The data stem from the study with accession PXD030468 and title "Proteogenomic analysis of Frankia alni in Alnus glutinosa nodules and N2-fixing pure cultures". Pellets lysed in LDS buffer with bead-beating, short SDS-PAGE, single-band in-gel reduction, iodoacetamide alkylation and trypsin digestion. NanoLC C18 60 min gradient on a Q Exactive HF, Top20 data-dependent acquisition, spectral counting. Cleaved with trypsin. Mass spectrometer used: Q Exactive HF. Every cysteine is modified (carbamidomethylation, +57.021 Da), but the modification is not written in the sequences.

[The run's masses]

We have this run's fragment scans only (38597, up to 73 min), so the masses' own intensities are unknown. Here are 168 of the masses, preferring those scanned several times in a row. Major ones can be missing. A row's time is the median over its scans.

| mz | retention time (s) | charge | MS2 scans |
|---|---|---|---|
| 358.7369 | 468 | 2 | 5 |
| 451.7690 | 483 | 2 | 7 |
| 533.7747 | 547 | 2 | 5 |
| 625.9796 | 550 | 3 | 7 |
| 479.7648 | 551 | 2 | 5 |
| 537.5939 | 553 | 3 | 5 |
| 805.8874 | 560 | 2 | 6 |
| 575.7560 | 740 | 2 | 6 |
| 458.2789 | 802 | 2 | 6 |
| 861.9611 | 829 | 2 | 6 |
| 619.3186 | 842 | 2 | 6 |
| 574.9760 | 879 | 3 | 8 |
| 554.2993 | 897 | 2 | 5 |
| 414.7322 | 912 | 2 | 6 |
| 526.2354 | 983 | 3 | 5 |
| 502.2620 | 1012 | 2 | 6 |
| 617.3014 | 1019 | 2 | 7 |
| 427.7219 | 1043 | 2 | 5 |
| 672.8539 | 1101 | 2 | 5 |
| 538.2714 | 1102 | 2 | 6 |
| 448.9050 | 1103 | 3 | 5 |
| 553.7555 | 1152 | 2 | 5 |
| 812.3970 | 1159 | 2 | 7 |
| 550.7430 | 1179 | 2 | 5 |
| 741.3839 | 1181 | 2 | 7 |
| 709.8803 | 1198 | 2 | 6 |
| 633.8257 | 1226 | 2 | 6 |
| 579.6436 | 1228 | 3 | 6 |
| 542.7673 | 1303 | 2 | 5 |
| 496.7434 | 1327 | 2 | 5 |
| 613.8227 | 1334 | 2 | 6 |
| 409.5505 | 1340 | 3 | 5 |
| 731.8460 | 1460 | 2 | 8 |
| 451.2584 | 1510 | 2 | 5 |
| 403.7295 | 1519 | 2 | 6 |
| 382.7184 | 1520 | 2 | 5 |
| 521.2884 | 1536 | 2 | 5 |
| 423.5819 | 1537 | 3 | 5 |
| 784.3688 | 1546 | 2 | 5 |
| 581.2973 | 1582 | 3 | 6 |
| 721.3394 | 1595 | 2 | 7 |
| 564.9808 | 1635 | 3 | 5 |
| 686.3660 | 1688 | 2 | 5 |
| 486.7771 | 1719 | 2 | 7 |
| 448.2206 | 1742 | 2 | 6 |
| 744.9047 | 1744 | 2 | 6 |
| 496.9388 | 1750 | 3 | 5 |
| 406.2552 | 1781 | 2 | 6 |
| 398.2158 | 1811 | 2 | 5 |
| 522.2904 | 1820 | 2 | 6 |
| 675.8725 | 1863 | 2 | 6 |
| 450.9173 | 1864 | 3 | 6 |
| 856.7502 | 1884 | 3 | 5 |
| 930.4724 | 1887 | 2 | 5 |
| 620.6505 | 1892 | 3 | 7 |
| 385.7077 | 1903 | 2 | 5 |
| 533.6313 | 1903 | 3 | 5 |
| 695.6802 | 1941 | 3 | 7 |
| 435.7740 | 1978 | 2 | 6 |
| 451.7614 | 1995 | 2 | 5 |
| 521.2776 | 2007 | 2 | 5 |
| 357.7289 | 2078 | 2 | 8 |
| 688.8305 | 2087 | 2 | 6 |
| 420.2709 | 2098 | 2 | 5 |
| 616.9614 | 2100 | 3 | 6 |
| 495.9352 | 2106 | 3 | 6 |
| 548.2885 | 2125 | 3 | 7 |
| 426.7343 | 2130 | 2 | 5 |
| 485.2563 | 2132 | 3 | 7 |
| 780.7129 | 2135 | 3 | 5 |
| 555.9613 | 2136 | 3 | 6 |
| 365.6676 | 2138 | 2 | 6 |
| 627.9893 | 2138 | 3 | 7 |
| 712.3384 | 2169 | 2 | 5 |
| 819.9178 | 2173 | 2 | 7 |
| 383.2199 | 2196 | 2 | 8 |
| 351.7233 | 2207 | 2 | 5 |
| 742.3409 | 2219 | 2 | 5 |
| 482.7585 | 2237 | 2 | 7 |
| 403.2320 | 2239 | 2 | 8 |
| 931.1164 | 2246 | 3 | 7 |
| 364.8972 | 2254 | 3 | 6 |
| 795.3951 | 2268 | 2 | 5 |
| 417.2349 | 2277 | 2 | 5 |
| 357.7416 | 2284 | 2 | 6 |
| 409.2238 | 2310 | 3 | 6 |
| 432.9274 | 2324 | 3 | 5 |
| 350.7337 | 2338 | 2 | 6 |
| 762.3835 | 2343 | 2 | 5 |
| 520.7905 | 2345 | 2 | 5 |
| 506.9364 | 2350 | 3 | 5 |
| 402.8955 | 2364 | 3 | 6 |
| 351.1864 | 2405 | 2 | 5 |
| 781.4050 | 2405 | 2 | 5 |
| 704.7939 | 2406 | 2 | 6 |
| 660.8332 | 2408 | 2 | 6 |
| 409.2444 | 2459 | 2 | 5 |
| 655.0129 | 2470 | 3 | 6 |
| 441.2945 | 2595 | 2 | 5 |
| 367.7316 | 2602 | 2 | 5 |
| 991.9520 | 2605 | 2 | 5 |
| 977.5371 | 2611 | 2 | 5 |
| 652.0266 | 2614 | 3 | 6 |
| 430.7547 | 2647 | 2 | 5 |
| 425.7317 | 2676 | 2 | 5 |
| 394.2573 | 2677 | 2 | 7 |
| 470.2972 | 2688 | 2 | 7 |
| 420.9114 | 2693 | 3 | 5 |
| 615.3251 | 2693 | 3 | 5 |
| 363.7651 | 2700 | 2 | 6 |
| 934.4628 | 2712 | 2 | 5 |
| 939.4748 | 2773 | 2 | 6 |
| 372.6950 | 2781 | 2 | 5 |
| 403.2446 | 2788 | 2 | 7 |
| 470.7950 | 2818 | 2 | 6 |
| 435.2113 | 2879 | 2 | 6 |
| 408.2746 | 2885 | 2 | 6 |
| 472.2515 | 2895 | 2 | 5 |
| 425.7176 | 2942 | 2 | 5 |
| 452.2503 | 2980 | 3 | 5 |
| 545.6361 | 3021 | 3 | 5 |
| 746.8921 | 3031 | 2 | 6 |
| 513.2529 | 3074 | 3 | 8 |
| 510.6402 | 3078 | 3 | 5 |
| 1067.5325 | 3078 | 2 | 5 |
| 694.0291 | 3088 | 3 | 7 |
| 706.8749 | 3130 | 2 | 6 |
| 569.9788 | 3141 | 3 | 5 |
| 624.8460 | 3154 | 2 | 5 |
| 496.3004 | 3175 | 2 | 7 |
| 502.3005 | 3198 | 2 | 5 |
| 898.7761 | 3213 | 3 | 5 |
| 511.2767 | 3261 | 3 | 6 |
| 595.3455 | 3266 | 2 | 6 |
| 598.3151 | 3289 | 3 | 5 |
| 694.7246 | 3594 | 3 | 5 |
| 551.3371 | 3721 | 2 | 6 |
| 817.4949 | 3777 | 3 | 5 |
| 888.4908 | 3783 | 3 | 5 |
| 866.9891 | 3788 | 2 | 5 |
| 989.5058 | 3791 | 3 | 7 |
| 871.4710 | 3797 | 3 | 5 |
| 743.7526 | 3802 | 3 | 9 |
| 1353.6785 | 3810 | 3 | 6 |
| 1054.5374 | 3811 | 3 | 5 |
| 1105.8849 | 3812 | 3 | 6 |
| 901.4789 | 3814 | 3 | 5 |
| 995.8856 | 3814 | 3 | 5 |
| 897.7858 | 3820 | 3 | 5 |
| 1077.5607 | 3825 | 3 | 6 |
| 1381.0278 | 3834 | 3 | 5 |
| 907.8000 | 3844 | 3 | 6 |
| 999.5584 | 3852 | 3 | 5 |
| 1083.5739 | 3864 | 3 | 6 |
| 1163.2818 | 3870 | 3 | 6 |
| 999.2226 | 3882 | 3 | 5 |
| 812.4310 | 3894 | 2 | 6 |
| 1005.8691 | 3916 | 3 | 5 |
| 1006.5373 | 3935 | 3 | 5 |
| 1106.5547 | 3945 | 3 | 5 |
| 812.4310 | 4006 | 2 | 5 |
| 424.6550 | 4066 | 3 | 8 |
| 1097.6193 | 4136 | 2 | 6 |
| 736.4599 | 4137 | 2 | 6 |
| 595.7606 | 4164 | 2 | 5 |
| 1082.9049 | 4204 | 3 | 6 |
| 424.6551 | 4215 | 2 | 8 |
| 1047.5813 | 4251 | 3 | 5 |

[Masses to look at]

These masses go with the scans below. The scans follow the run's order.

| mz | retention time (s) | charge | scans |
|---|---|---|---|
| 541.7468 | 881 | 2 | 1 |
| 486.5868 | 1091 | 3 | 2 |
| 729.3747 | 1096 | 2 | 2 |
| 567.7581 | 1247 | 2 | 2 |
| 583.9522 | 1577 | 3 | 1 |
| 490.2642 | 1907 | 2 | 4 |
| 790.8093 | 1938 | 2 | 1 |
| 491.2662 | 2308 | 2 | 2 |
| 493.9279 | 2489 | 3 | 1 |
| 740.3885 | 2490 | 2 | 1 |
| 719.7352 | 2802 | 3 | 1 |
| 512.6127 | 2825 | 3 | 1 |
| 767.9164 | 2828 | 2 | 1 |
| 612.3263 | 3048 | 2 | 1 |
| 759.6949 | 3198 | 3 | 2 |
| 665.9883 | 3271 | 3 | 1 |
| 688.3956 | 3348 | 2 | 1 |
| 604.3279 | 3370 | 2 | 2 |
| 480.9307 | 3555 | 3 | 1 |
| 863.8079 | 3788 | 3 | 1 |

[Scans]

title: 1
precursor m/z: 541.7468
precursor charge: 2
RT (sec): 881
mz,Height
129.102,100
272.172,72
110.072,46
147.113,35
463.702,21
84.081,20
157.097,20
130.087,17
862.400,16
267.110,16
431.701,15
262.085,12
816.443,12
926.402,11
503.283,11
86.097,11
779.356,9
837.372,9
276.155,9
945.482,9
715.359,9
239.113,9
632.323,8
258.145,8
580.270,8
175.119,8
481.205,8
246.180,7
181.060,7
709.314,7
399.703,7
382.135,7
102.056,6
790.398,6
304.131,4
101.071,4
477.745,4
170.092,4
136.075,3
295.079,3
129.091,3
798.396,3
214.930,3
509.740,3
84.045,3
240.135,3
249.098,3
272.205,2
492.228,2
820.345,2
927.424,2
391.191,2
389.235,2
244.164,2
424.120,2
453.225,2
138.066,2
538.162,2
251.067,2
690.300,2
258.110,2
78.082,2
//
Proposed peptides:
#1 GVM(ox)M(ox)ENIEK, confident, 99%
Fragment matches: immonium E-H2O 84.05, immonium K-NH3 84.08, immonium L/I 86.10, immonium E 102.06, a(2) 129.10, y(1)-NH3 130.09, y(1) 147.11, b(2) 157.10, b(3)-CH4SO 240.14, y(2)-H2O 258.15, y(2) 276.16, internal-M(ox)M(ox) 295.08, b(3) 304.13, y(3) 389.24, internal-M(ox)M(ox)E 424.12, y(7)-CH4SO++ 431.70, y(7)++ 463.70, y(4) 503.28, internal-M(ox)M(ox)EN 538.16, y(5) 632.32, y(6)-CH4SO 715.36, y(6) 779.36, y(7)-CH4SO 862.40, y(7) 926.40

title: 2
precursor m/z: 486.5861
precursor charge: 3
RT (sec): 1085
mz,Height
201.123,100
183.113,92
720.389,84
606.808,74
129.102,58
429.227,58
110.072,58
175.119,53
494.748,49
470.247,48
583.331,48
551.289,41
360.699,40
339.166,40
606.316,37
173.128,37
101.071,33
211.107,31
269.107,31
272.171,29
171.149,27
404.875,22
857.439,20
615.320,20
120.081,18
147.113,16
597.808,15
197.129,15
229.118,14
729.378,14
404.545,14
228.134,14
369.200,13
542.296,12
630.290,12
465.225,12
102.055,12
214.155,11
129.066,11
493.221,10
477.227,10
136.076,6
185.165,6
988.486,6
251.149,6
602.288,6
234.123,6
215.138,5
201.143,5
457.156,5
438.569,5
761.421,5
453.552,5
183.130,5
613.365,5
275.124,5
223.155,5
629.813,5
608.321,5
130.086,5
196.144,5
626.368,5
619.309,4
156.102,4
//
Proposed peptides:
#1 EVQIMHHLTGHR, confident, 99%
Fragment matches: immonium Q 101.07, a(1) 102.06, immonium H 110.07, y(1) 175.12, internal-LT-H2O 197.13, a(2) 201.12, b(2)-H2O 211.11, internal-LT 215.14, internal-HL-CO 223.16, internal-VQ 228.13, b(2) 229.12, internal-HL 251.15, internal-MH 269.11, internal-HH 275.12, b(3)-H2O 339.17, y(6)++ 360.70, y(3) 369.20, y(7)++ 429.23, y(4) 470.25, y(9)++ 551.29, y(5) 583.33, y(10)-H2O++ 606.32, y(10)-NH3++ 606.81, y(10)++ 615.32, y(6) 720.39, precursor++ 729.38

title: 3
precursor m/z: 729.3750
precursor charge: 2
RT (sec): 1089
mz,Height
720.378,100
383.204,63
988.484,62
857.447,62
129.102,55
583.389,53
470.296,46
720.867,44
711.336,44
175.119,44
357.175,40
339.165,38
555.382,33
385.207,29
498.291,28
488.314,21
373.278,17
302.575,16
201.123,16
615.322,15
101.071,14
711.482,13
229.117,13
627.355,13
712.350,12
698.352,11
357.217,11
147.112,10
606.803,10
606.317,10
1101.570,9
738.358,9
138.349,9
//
The same neutral mass as scan 2, in a different charge state and at about the same time. The peaks in common include scan 2's b(2), y(1) and y(10)++.
Proposed peptides:
#1 EVQIMHHLTGHR, confident, 99%
Fragment matches: immonium Q 101.07, y(1) 175.12, a(2) 201.12, b(2) 229.12, b(3)-H2O 339.17, b(3) 357.18, y(10)-H2O++ 606.32, y(10)-NH3++ 606.80, y(10)++ 615.32, precursor-NH3++ 720.87, b(6) 738.36, y(7) 857.45, y(9) 1101.57

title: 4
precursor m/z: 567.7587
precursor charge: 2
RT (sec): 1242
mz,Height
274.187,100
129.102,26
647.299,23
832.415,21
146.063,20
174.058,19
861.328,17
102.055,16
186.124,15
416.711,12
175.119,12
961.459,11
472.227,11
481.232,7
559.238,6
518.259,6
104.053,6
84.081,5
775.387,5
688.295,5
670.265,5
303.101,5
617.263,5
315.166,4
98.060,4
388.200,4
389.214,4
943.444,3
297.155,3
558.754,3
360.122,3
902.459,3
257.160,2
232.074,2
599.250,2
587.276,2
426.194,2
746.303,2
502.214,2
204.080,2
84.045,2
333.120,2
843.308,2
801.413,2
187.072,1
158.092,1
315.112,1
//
Proposed peptides:
#1 (ac)-MEGKEEDVR, confident, 99%
Fragment matches: immonium E-H2O 84.05, immonium K-NH3 84.08, immonium E 102.06, immonium M 104.05, a(1) 146.06, y(1)-NH3 158.09, b(1) 174.06, y(1) 175.12, internal-GK 186.12, internal-EG 187.07, y(2)-NH3 257.16, y(2) 274.19, internal-EGK-H2O 297.16, b(2) 303.10, internal-EGK 315.17, b(3) 360.12, y(6)++ 388.20, y(3) 389.21, y(7)++ 416.71, y(8)-H2O++ 472.23, y(8)++ 481.23, internal-KEED 502.21, y(4) 518.26, precursor-H2O++ 558.75, b(5)-H2O 599.25, b(5) 617.26, y(5) 647.30, b(6) 746.30, y(6) 775.39, y(7) 832.42, b(7) 861.33, y(8)-H2O 943.44, y(8) 961.46

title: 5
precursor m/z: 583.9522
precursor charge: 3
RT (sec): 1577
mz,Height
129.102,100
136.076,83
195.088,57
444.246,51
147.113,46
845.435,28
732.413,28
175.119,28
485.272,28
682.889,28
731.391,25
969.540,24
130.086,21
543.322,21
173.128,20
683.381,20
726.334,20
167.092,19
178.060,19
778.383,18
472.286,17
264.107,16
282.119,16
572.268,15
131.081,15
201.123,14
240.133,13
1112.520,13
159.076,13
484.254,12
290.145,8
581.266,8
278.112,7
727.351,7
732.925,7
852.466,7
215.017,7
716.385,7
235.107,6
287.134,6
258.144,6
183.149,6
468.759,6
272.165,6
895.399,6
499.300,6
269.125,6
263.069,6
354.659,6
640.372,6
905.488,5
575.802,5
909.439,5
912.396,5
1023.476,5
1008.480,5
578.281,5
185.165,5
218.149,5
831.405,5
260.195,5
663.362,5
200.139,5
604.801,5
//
Proposed peptides: not identified

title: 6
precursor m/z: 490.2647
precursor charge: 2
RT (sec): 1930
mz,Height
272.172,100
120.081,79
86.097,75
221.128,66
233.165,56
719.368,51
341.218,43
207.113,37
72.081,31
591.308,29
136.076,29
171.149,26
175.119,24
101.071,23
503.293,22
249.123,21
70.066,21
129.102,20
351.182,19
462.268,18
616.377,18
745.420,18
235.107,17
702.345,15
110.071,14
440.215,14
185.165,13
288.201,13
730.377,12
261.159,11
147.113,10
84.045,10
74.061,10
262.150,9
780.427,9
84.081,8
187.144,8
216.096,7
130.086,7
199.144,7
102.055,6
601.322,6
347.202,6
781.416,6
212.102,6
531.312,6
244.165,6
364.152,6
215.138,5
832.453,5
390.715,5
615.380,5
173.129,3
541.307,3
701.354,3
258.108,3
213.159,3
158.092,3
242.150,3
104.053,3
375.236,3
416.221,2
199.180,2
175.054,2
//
Proposed peptides: unknown

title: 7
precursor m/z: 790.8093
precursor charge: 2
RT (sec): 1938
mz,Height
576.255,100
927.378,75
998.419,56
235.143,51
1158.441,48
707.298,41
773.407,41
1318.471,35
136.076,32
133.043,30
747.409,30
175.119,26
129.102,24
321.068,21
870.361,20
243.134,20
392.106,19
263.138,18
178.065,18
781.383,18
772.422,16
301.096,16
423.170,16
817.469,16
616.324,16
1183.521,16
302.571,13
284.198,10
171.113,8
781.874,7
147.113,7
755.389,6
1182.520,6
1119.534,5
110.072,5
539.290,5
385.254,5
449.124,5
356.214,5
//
Proposed peptides:
#1 YVCCAGYMPCSGR, confident, 99%
Fragment matches: immonium C(cam) 133.04, immonium Y 136.08, y(1) 175.12, a(2) 235.14, b(2) 263.14, internal-CC 321.07, internal-CCA 392.11, b(3) 423.17, internal-CCAG 449.12, y(5) 576.26, y(6) 707.30, y(7) 870.36, y(8) 927.38, y(9) 998.42, y(10) 1158.44, y(11) 1318.47

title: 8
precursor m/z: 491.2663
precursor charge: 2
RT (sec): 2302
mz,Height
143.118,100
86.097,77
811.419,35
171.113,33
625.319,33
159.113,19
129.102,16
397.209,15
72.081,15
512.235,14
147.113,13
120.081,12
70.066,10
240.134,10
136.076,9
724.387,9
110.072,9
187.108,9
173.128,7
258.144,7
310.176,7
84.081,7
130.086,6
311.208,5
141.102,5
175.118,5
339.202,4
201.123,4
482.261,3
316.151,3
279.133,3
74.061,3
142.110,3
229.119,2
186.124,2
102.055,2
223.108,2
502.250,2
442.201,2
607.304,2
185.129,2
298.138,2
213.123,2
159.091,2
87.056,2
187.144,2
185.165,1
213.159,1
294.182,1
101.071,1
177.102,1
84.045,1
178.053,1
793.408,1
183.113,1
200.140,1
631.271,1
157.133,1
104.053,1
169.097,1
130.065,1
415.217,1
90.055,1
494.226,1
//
Proposed peptides: not identified

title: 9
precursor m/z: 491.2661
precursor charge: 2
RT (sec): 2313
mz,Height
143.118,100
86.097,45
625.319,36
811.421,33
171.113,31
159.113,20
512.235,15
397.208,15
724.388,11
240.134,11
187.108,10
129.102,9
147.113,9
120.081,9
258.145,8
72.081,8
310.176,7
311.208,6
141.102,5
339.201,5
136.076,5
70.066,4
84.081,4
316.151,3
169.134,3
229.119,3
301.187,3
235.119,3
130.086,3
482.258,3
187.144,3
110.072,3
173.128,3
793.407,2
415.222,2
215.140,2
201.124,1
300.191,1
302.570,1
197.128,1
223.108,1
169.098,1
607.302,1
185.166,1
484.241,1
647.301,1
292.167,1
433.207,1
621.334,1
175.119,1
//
Proposed peptides: no peptide assigned

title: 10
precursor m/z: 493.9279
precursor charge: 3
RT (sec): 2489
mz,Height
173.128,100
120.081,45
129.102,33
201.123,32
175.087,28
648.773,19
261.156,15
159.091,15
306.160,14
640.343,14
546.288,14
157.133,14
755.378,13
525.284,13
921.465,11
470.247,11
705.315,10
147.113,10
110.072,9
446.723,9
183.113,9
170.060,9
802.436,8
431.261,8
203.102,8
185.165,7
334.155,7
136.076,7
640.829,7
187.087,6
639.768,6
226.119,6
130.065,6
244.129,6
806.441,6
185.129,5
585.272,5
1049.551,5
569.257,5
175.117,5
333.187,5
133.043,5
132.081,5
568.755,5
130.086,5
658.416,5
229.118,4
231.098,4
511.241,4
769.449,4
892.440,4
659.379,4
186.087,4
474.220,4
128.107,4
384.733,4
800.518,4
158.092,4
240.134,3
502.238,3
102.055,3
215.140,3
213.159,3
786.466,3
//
Proposed peptides:
#1 TVTEKDFLDAVNK, confident, 99%
Fragment matches: immonium E 102.06, immonium F 120.08, y(1)-H2O 129.10, y(1)-NH3 130.09, y(1) 147.11, a(2) 173.13, b(2)-H2O 183.11, b(2) 201.12, internal-TE-CO 203.10, internal-LD 229.12, internal-TE 231.10, y(2)-NH3 244.13, y(2) 261.16, y(4) 431.26, internal-TEKD 474.22, y(9)++ 525.28, y(5) 546.29, y(7) 806.44, y(8) 921.47

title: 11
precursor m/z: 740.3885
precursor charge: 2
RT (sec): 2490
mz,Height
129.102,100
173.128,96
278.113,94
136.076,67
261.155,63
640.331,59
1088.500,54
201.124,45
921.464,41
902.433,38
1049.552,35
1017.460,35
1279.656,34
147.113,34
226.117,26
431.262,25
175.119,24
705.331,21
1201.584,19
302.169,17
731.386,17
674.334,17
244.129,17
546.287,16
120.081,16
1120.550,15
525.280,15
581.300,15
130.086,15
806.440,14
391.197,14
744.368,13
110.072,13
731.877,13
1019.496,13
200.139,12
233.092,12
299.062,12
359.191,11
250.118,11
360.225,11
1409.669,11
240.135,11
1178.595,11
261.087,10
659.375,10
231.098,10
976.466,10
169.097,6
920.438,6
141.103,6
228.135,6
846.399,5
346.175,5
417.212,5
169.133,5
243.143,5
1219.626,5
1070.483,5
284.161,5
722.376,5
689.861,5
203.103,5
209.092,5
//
The same neutral mass as scan 10, in a different charge state and at about the same time. The peaks in common include scan 10's b(2), y(1), y(2), y(4), y(5), y(7), y(8) and y(9)++.
Proposed peptides:
#1 TVTEKDFLDAVNK, confident, 99%
Fragment matches: immonium F 120.08, y(1)-H2O 129.10, y(1)-NH3 130.09, y(1) 147.11, a(2) 173.13, b(2) 201.12, internal-TE-CO 203.10, internal-TE 231.10, y(2)-H2O 243.14, y(2)-NH3 244.13, y(2) 261.16, b(3)-H2O 284.16, b(3) 302.17, internal-TEK 359.19, y(3) 360.23, internal-KDF 391.20, y(4) 431.26, y(9)++ 525.28, y(5) 546.29, y(10)-NH3++ 581.30, y(11)++ 640.33, y(6) 659.38, b(6) 674.33, y(12)++ 689.86, precursor-H2O++ 731.39, precursor-NH3++ 731.88, y(7) 806.44, y(8) 921.46, y(9) 1049.55, b(10) 1120.55, y(10) 1178.60, b(11) 1219.63, y(11) 1279.66

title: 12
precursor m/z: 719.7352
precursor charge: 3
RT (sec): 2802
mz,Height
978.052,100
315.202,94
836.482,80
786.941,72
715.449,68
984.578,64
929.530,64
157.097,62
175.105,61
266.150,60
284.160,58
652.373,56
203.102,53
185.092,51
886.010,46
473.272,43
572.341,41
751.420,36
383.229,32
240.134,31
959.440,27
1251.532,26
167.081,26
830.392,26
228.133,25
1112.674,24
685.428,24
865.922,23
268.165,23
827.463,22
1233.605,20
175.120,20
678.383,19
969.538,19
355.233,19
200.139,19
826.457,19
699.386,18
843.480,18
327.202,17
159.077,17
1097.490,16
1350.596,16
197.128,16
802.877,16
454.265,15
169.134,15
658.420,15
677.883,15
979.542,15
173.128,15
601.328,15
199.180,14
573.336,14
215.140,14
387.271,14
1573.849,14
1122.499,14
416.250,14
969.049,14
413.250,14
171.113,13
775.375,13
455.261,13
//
Proposed peptides:
#1 TTPSVVAFNQKGELLVGTPAK, confident, 99%
Fragment matches: internal-VG 157.10, internal-GT 159.08, internal-VA 171.11, a(2) 175.11, b(2)-H2O 185.09, y(2)-H2O 200.14, b(2) 203.10, y(5)-H2O++ 228.13, internal-PSV-H2O 266.15, internal-PSV 284.16, y(3) 315.20, internal-PSVV 383.23, y(4) 416.25, internal-PSVVA 454.27, y(5)-H2O 455.26, y(5) 473.27, y(6) 572.34, y(19)+++ 652.37, y(13)++ 677.88, y(13)++ isotope 678.38, y(7) 685.43, y(14)++ 751.42, y(15)++ 786.94, y(16)-H2O++ 827.46, y(16)++ 836.48, y(17)++ 886.01, y(18)++ 929.53, y(19)-H2O++ 969.05, y(19)-NH3++ 969.54, y(19)++ 978.05, y(10) 984.58, y(11) 1112.67

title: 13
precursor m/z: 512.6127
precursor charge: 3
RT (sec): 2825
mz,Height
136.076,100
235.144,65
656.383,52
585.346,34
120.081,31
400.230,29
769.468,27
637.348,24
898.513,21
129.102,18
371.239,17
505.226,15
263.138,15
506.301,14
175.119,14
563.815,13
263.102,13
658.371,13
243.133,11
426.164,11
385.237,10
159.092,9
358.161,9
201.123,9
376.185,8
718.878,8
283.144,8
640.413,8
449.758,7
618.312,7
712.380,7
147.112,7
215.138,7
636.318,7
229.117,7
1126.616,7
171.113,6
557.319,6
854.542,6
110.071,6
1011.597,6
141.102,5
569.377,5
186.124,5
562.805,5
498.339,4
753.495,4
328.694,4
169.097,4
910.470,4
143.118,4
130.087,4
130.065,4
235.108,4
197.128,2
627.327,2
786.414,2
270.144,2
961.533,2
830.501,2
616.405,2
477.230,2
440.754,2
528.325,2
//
Proposed peptides:
#1 KQFTMLQTWPVR picked at isotope +1, probable, 90%
Fragment matches: b(2)-H2O++ 120.08, immonium W 159.09, y(1) 175.12, y(3)++ 186.12, y(3) 371.24, y(4) 557.32, b(5)-H2O 618.31, b(5) 636.32, y(5) 658.37

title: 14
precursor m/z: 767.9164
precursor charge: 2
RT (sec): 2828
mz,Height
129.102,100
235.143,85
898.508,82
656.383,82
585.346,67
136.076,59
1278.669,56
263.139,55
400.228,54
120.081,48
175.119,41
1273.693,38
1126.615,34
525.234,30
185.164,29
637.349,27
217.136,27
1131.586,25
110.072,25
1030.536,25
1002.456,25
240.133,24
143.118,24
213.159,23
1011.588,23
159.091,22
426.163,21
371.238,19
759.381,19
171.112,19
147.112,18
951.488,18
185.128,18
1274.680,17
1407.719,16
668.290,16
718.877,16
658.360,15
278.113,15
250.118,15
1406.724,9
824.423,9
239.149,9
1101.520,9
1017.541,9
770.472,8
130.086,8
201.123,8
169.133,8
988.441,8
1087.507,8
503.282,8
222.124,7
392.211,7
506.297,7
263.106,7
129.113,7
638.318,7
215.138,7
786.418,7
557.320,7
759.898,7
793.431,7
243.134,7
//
Proposed peptides:
#1 KQFTMLQTWPVR, confident, 99%
Fragment matches: immonium F 120.08, immonium R 129.11, immonium W 159.09, y(1) 175.12, b(2)-H2O 239.15, b(2)-NH3 240.13, y(3) 371.24, y(4) 557.32, y(5) 658.36, precursor-NH3++ 759.38, y(6) 786.42, y(8) 1030.54, y(9) 1131.59, y(10) 1278.67, y(11) 1406.72

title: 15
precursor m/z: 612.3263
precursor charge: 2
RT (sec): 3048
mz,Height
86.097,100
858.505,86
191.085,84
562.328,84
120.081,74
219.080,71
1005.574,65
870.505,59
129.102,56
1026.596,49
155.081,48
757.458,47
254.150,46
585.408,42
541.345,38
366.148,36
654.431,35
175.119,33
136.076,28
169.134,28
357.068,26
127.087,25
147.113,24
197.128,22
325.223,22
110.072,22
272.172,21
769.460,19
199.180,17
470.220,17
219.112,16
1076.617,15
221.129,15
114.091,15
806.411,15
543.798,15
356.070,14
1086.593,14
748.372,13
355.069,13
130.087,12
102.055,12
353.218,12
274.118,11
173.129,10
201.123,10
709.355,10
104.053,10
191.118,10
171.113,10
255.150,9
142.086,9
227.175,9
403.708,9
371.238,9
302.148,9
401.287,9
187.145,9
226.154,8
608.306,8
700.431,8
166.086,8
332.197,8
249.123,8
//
Proposed peptides:
#1 M(ox)AFTGDALLIR, confident, 99%
Fragment matches: immonium L/I 86.10, immonium M 104.05, immonium F 120.08, b(2)-CH4SO 155.08, y(1) 175.12, a(2) 191.09, internal-AF-CO 191.12, internal-LL-CO 199.18, b(2) 219.08, internal-AF 219.11, internal-FT-CO 221.13, internal-LL 227.18, internal-FT 249.12, b(3)-CH4SO 302.15, b(3) 366.15, y(3) 401.29, y(5) 585.41, y(6) 700.43, y(7) 757.46, y(8) 858.51, y(9) 1005.57, y(10) 1076.62
Looks chimeric with: VPGVTDLGLVPR, charge 2, m/z 611.86; its peaks: b(2) 197.13, b(3) 254.15, y(2) 272.17, b(4) 353.22, y(3) 371.24, y(5) 541.35, y(6) 654.43, y(7) 769.46, y(8) 870.51, y(10) 1026.60

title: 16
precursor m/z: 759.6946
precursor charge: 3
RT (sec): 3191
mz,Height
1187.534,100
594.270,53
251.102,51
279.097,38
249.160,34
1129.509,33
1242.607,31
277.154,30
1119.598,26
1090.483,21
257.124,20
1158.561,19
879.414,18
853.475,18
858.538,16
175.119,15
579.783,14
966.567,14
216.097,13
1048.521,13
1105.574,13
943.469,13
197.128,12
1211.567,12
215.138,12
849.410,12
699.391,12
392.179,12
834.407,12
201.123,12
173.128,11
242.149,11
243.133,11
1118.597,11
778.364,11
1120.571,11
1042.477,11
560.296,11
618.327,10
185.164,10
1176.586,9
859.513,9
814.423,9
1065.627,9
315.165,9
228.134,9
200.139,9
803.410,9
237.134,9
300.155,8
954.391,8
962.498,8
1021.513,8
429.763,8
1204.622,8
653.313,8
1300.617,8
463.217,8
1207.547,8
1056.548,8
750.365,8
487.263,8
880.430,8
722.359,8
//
Proposed peptides: no confident match

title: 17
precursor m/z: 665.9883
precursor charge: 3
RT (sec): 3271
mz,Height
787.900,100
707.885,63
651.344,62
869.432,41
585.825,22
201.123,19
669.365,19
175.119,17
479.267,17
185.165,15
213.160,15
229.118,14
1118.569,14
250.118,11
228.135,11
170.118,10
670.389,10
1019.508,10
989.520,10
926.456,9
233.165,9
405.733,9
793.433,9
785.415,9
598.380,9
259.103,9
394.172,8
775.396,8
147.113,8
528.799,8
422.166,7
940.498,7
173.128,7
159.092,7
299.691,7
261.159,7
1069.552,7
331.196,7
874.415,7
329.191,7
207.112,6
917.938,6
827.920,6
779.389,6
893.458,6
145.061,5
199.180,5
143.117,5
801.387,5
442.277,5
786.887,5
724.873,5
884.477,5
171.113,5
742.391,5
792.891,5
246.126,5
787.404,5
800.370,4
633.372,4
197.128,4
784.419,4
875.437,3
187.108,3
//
Proposed peptides:
#1 GSNYCHMSVFPDRIPGR picked at isotope +3, probable, 90%
Fragment matches: b(2) 145.06, y(1) 175.12, b(3) 259.10, y(5)++ 299.69, y(3) 329.19, a(4) 394.17, y(7)++ 405.73, b(4) 422.17, y(4) 442.28, y(8)++ 479.27, y(9)++ 528.80, y(5) 598.38, y(7)-NH3 793.43, y(8)-NH3 940.50

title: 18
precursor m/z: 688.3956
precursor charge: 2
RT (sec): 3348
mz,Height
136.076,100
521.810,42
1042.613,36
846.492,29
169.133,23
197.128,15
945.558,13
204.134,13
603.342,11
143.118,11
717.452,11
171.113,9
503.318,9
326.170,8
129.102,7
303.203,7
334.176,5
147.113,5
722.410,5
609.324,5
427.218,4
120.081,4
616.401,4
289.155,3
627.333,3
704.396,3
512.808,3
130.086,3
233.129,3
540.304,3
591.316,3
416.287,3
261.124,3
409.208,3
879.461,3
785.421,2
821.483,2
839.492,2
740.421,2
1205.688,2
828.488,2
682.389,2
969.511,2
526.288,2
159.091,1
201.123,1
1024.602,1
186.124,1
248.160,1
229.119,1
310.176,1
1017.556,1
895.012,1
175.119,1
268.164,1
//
Proposed peptides:
#1 GLYPVETISIVGK, confident, 99%
Fragment matches: y(1)-H2O 129.10, y(1)-NH3 130.09, immonium Y 136.08, a(2) 143.12, y(1) 147.11, internal-PV-CO 169.13, b(2) 171.11, y(2)-H2O 186.12, internal-PV 197.13, internal-IS 201.12, y(2) 204.13, internal-VE 229.12, internal-YP-CO 233.13, internal-YP 261.12, y(3) 303.20, internal-PVE 326.17, b(3) 334.18, y(4) 416.29, internal-PVET 427.22, y(5) 503.32, y(10)-H2O++ 512.81, y(10)++ 521.81, internal-PVETI 540.30, y(11)++ 603.34, y(6) 616.40, internal-PVETIS 627.33, y(7) 717.45, y(8)-H2O 828.49, y(8) 846.49, y(9) 945.56, y(10)-H2O 1024.60, y(10) 1042.61

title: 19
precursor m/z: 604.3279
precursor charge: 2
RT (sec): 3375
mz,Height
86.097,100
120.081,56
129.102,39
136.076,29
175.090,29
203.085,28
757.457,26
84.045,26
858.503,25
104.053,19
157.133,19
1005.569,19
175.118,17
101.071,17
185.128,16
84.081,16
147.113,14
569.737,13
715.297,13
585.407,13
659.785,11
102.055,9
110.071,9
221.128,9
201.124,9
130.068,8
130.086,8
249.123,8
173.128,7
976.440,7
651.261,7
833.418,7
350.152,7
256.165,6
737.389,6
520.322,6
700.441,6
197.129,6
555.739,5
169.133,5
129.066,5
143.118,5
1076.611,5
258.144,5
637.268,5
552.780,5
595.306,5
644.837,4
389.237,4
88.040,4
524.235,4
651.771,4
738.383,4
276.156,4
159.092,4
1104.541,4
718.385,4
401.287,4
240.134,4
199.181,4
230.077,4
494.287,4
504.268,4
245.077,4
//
Compared with scan 15, the neutral mass is about 16.00 Da lighter. Recurring here: scan 15's y(1), y(3), y(5), y(6), y(7), y(8), y(9) and y(10). Shifted by that mass: scan 15's b(2) to 203.09, b(3) to 350.15.
Proposed peptides:
#1 MAFTGDALLIR, confident, 99%
Fragment matches: immonium L/I 86.10, immonium D 88.04, immonium M 104.05, immonium F 120.08, internal-AL-CO 157.13, a(2) 175.09, y(1) 175.12, internal-AL 185.13, b(2) 203.09, internal-FT-CO 221.13, internal-FT 249.12, b(3) 350.15, y(3) 401.29, y(9)-H2O++ 494.29, y(5) 585.41, y(6) 700.44, y(7) 757.46, y(8) 858.50, y(9) 1005.57, y(10) 1076.61

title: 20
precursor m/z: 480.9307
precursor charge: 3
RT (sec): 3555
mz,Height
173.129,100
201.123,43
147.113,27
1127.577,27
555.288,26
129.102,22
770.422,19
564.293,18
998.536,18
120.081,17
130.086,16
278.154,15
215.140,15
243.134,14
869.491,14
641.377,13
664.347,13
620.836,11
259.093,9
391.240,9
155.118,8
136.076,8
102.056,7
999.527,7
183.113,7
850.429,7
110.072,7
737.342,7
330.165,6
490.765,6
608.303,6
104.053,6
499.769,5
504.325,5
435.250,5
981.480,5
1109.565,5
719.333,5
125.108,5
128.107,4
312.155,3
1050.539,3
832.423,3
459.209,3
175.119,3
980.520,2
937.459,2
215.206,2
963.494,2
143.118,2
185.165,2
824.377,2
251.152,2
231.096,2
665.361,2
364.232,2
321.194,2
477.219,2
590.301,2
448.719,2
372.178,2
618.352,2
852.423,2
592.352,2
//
Proposed peptides: unknown

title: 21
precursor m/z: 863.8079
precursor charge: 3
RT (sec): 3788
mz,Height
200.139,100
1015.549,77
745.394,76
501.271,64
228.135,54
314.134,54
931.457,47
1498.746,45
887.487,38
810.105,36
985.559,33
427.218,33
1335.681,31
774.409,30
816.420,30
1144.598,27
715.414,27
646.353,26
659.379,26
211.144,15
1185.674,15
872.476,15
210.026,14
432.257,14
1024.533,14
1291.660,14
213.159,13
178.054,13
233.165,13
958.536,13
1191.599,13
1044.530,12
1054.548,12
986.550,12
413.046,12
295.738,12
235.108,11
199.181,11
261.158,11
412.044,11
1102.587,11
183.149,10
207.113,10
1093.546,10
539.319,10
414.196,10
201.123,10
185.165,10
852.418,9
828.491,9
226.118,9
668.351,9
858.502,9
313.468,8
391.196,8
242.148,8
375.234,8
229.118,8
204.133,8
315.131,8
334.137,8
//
Proposed peptides: unassigned

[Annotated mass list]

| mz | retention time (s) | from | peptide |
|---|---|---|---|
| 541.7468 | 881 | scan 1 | GVM(ox)M(ox)ENIEK |
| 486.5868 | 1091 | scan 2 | EVQIMHHLTGHR |
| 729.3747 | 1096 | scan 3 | EVQIMHHLTGHR |
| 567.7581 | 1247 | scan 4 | (ac)-MEGKEEDVR |
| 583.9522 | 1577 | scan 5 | not assigned |
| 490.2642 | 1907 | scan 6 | not assigned |
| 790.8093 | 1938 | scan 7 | YVCCAGYMPCSGR |
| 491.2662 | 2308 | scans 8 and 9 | not assigned |
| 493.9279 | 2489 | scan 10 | TVTEKDFLDAVNK |
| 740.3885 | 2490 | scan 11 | TVTEKDFLDAVNK |
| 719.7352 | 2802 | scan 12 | TTPSVVAFNQKGELLVGTPAK |
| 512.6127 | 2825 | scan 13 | KQFTMLQTWPVR picked at isotope +1 |
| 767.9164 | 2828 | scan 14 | KQFTMLQTWPVR |
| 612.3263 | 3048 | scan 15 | M(ox)AFTGDALLIR |
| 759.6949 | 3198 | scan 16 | not assigned |
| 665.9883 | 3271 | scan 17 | GSNYCHMSVFPDRIPGR picked at isotope +3 |
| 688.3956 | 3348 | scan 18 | GLYPVETISIVGK |
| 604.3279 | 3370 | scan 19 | MAFTGDALLIR |
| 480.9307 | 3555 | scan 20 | not assigned |
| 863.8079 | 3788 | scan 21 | not assigned |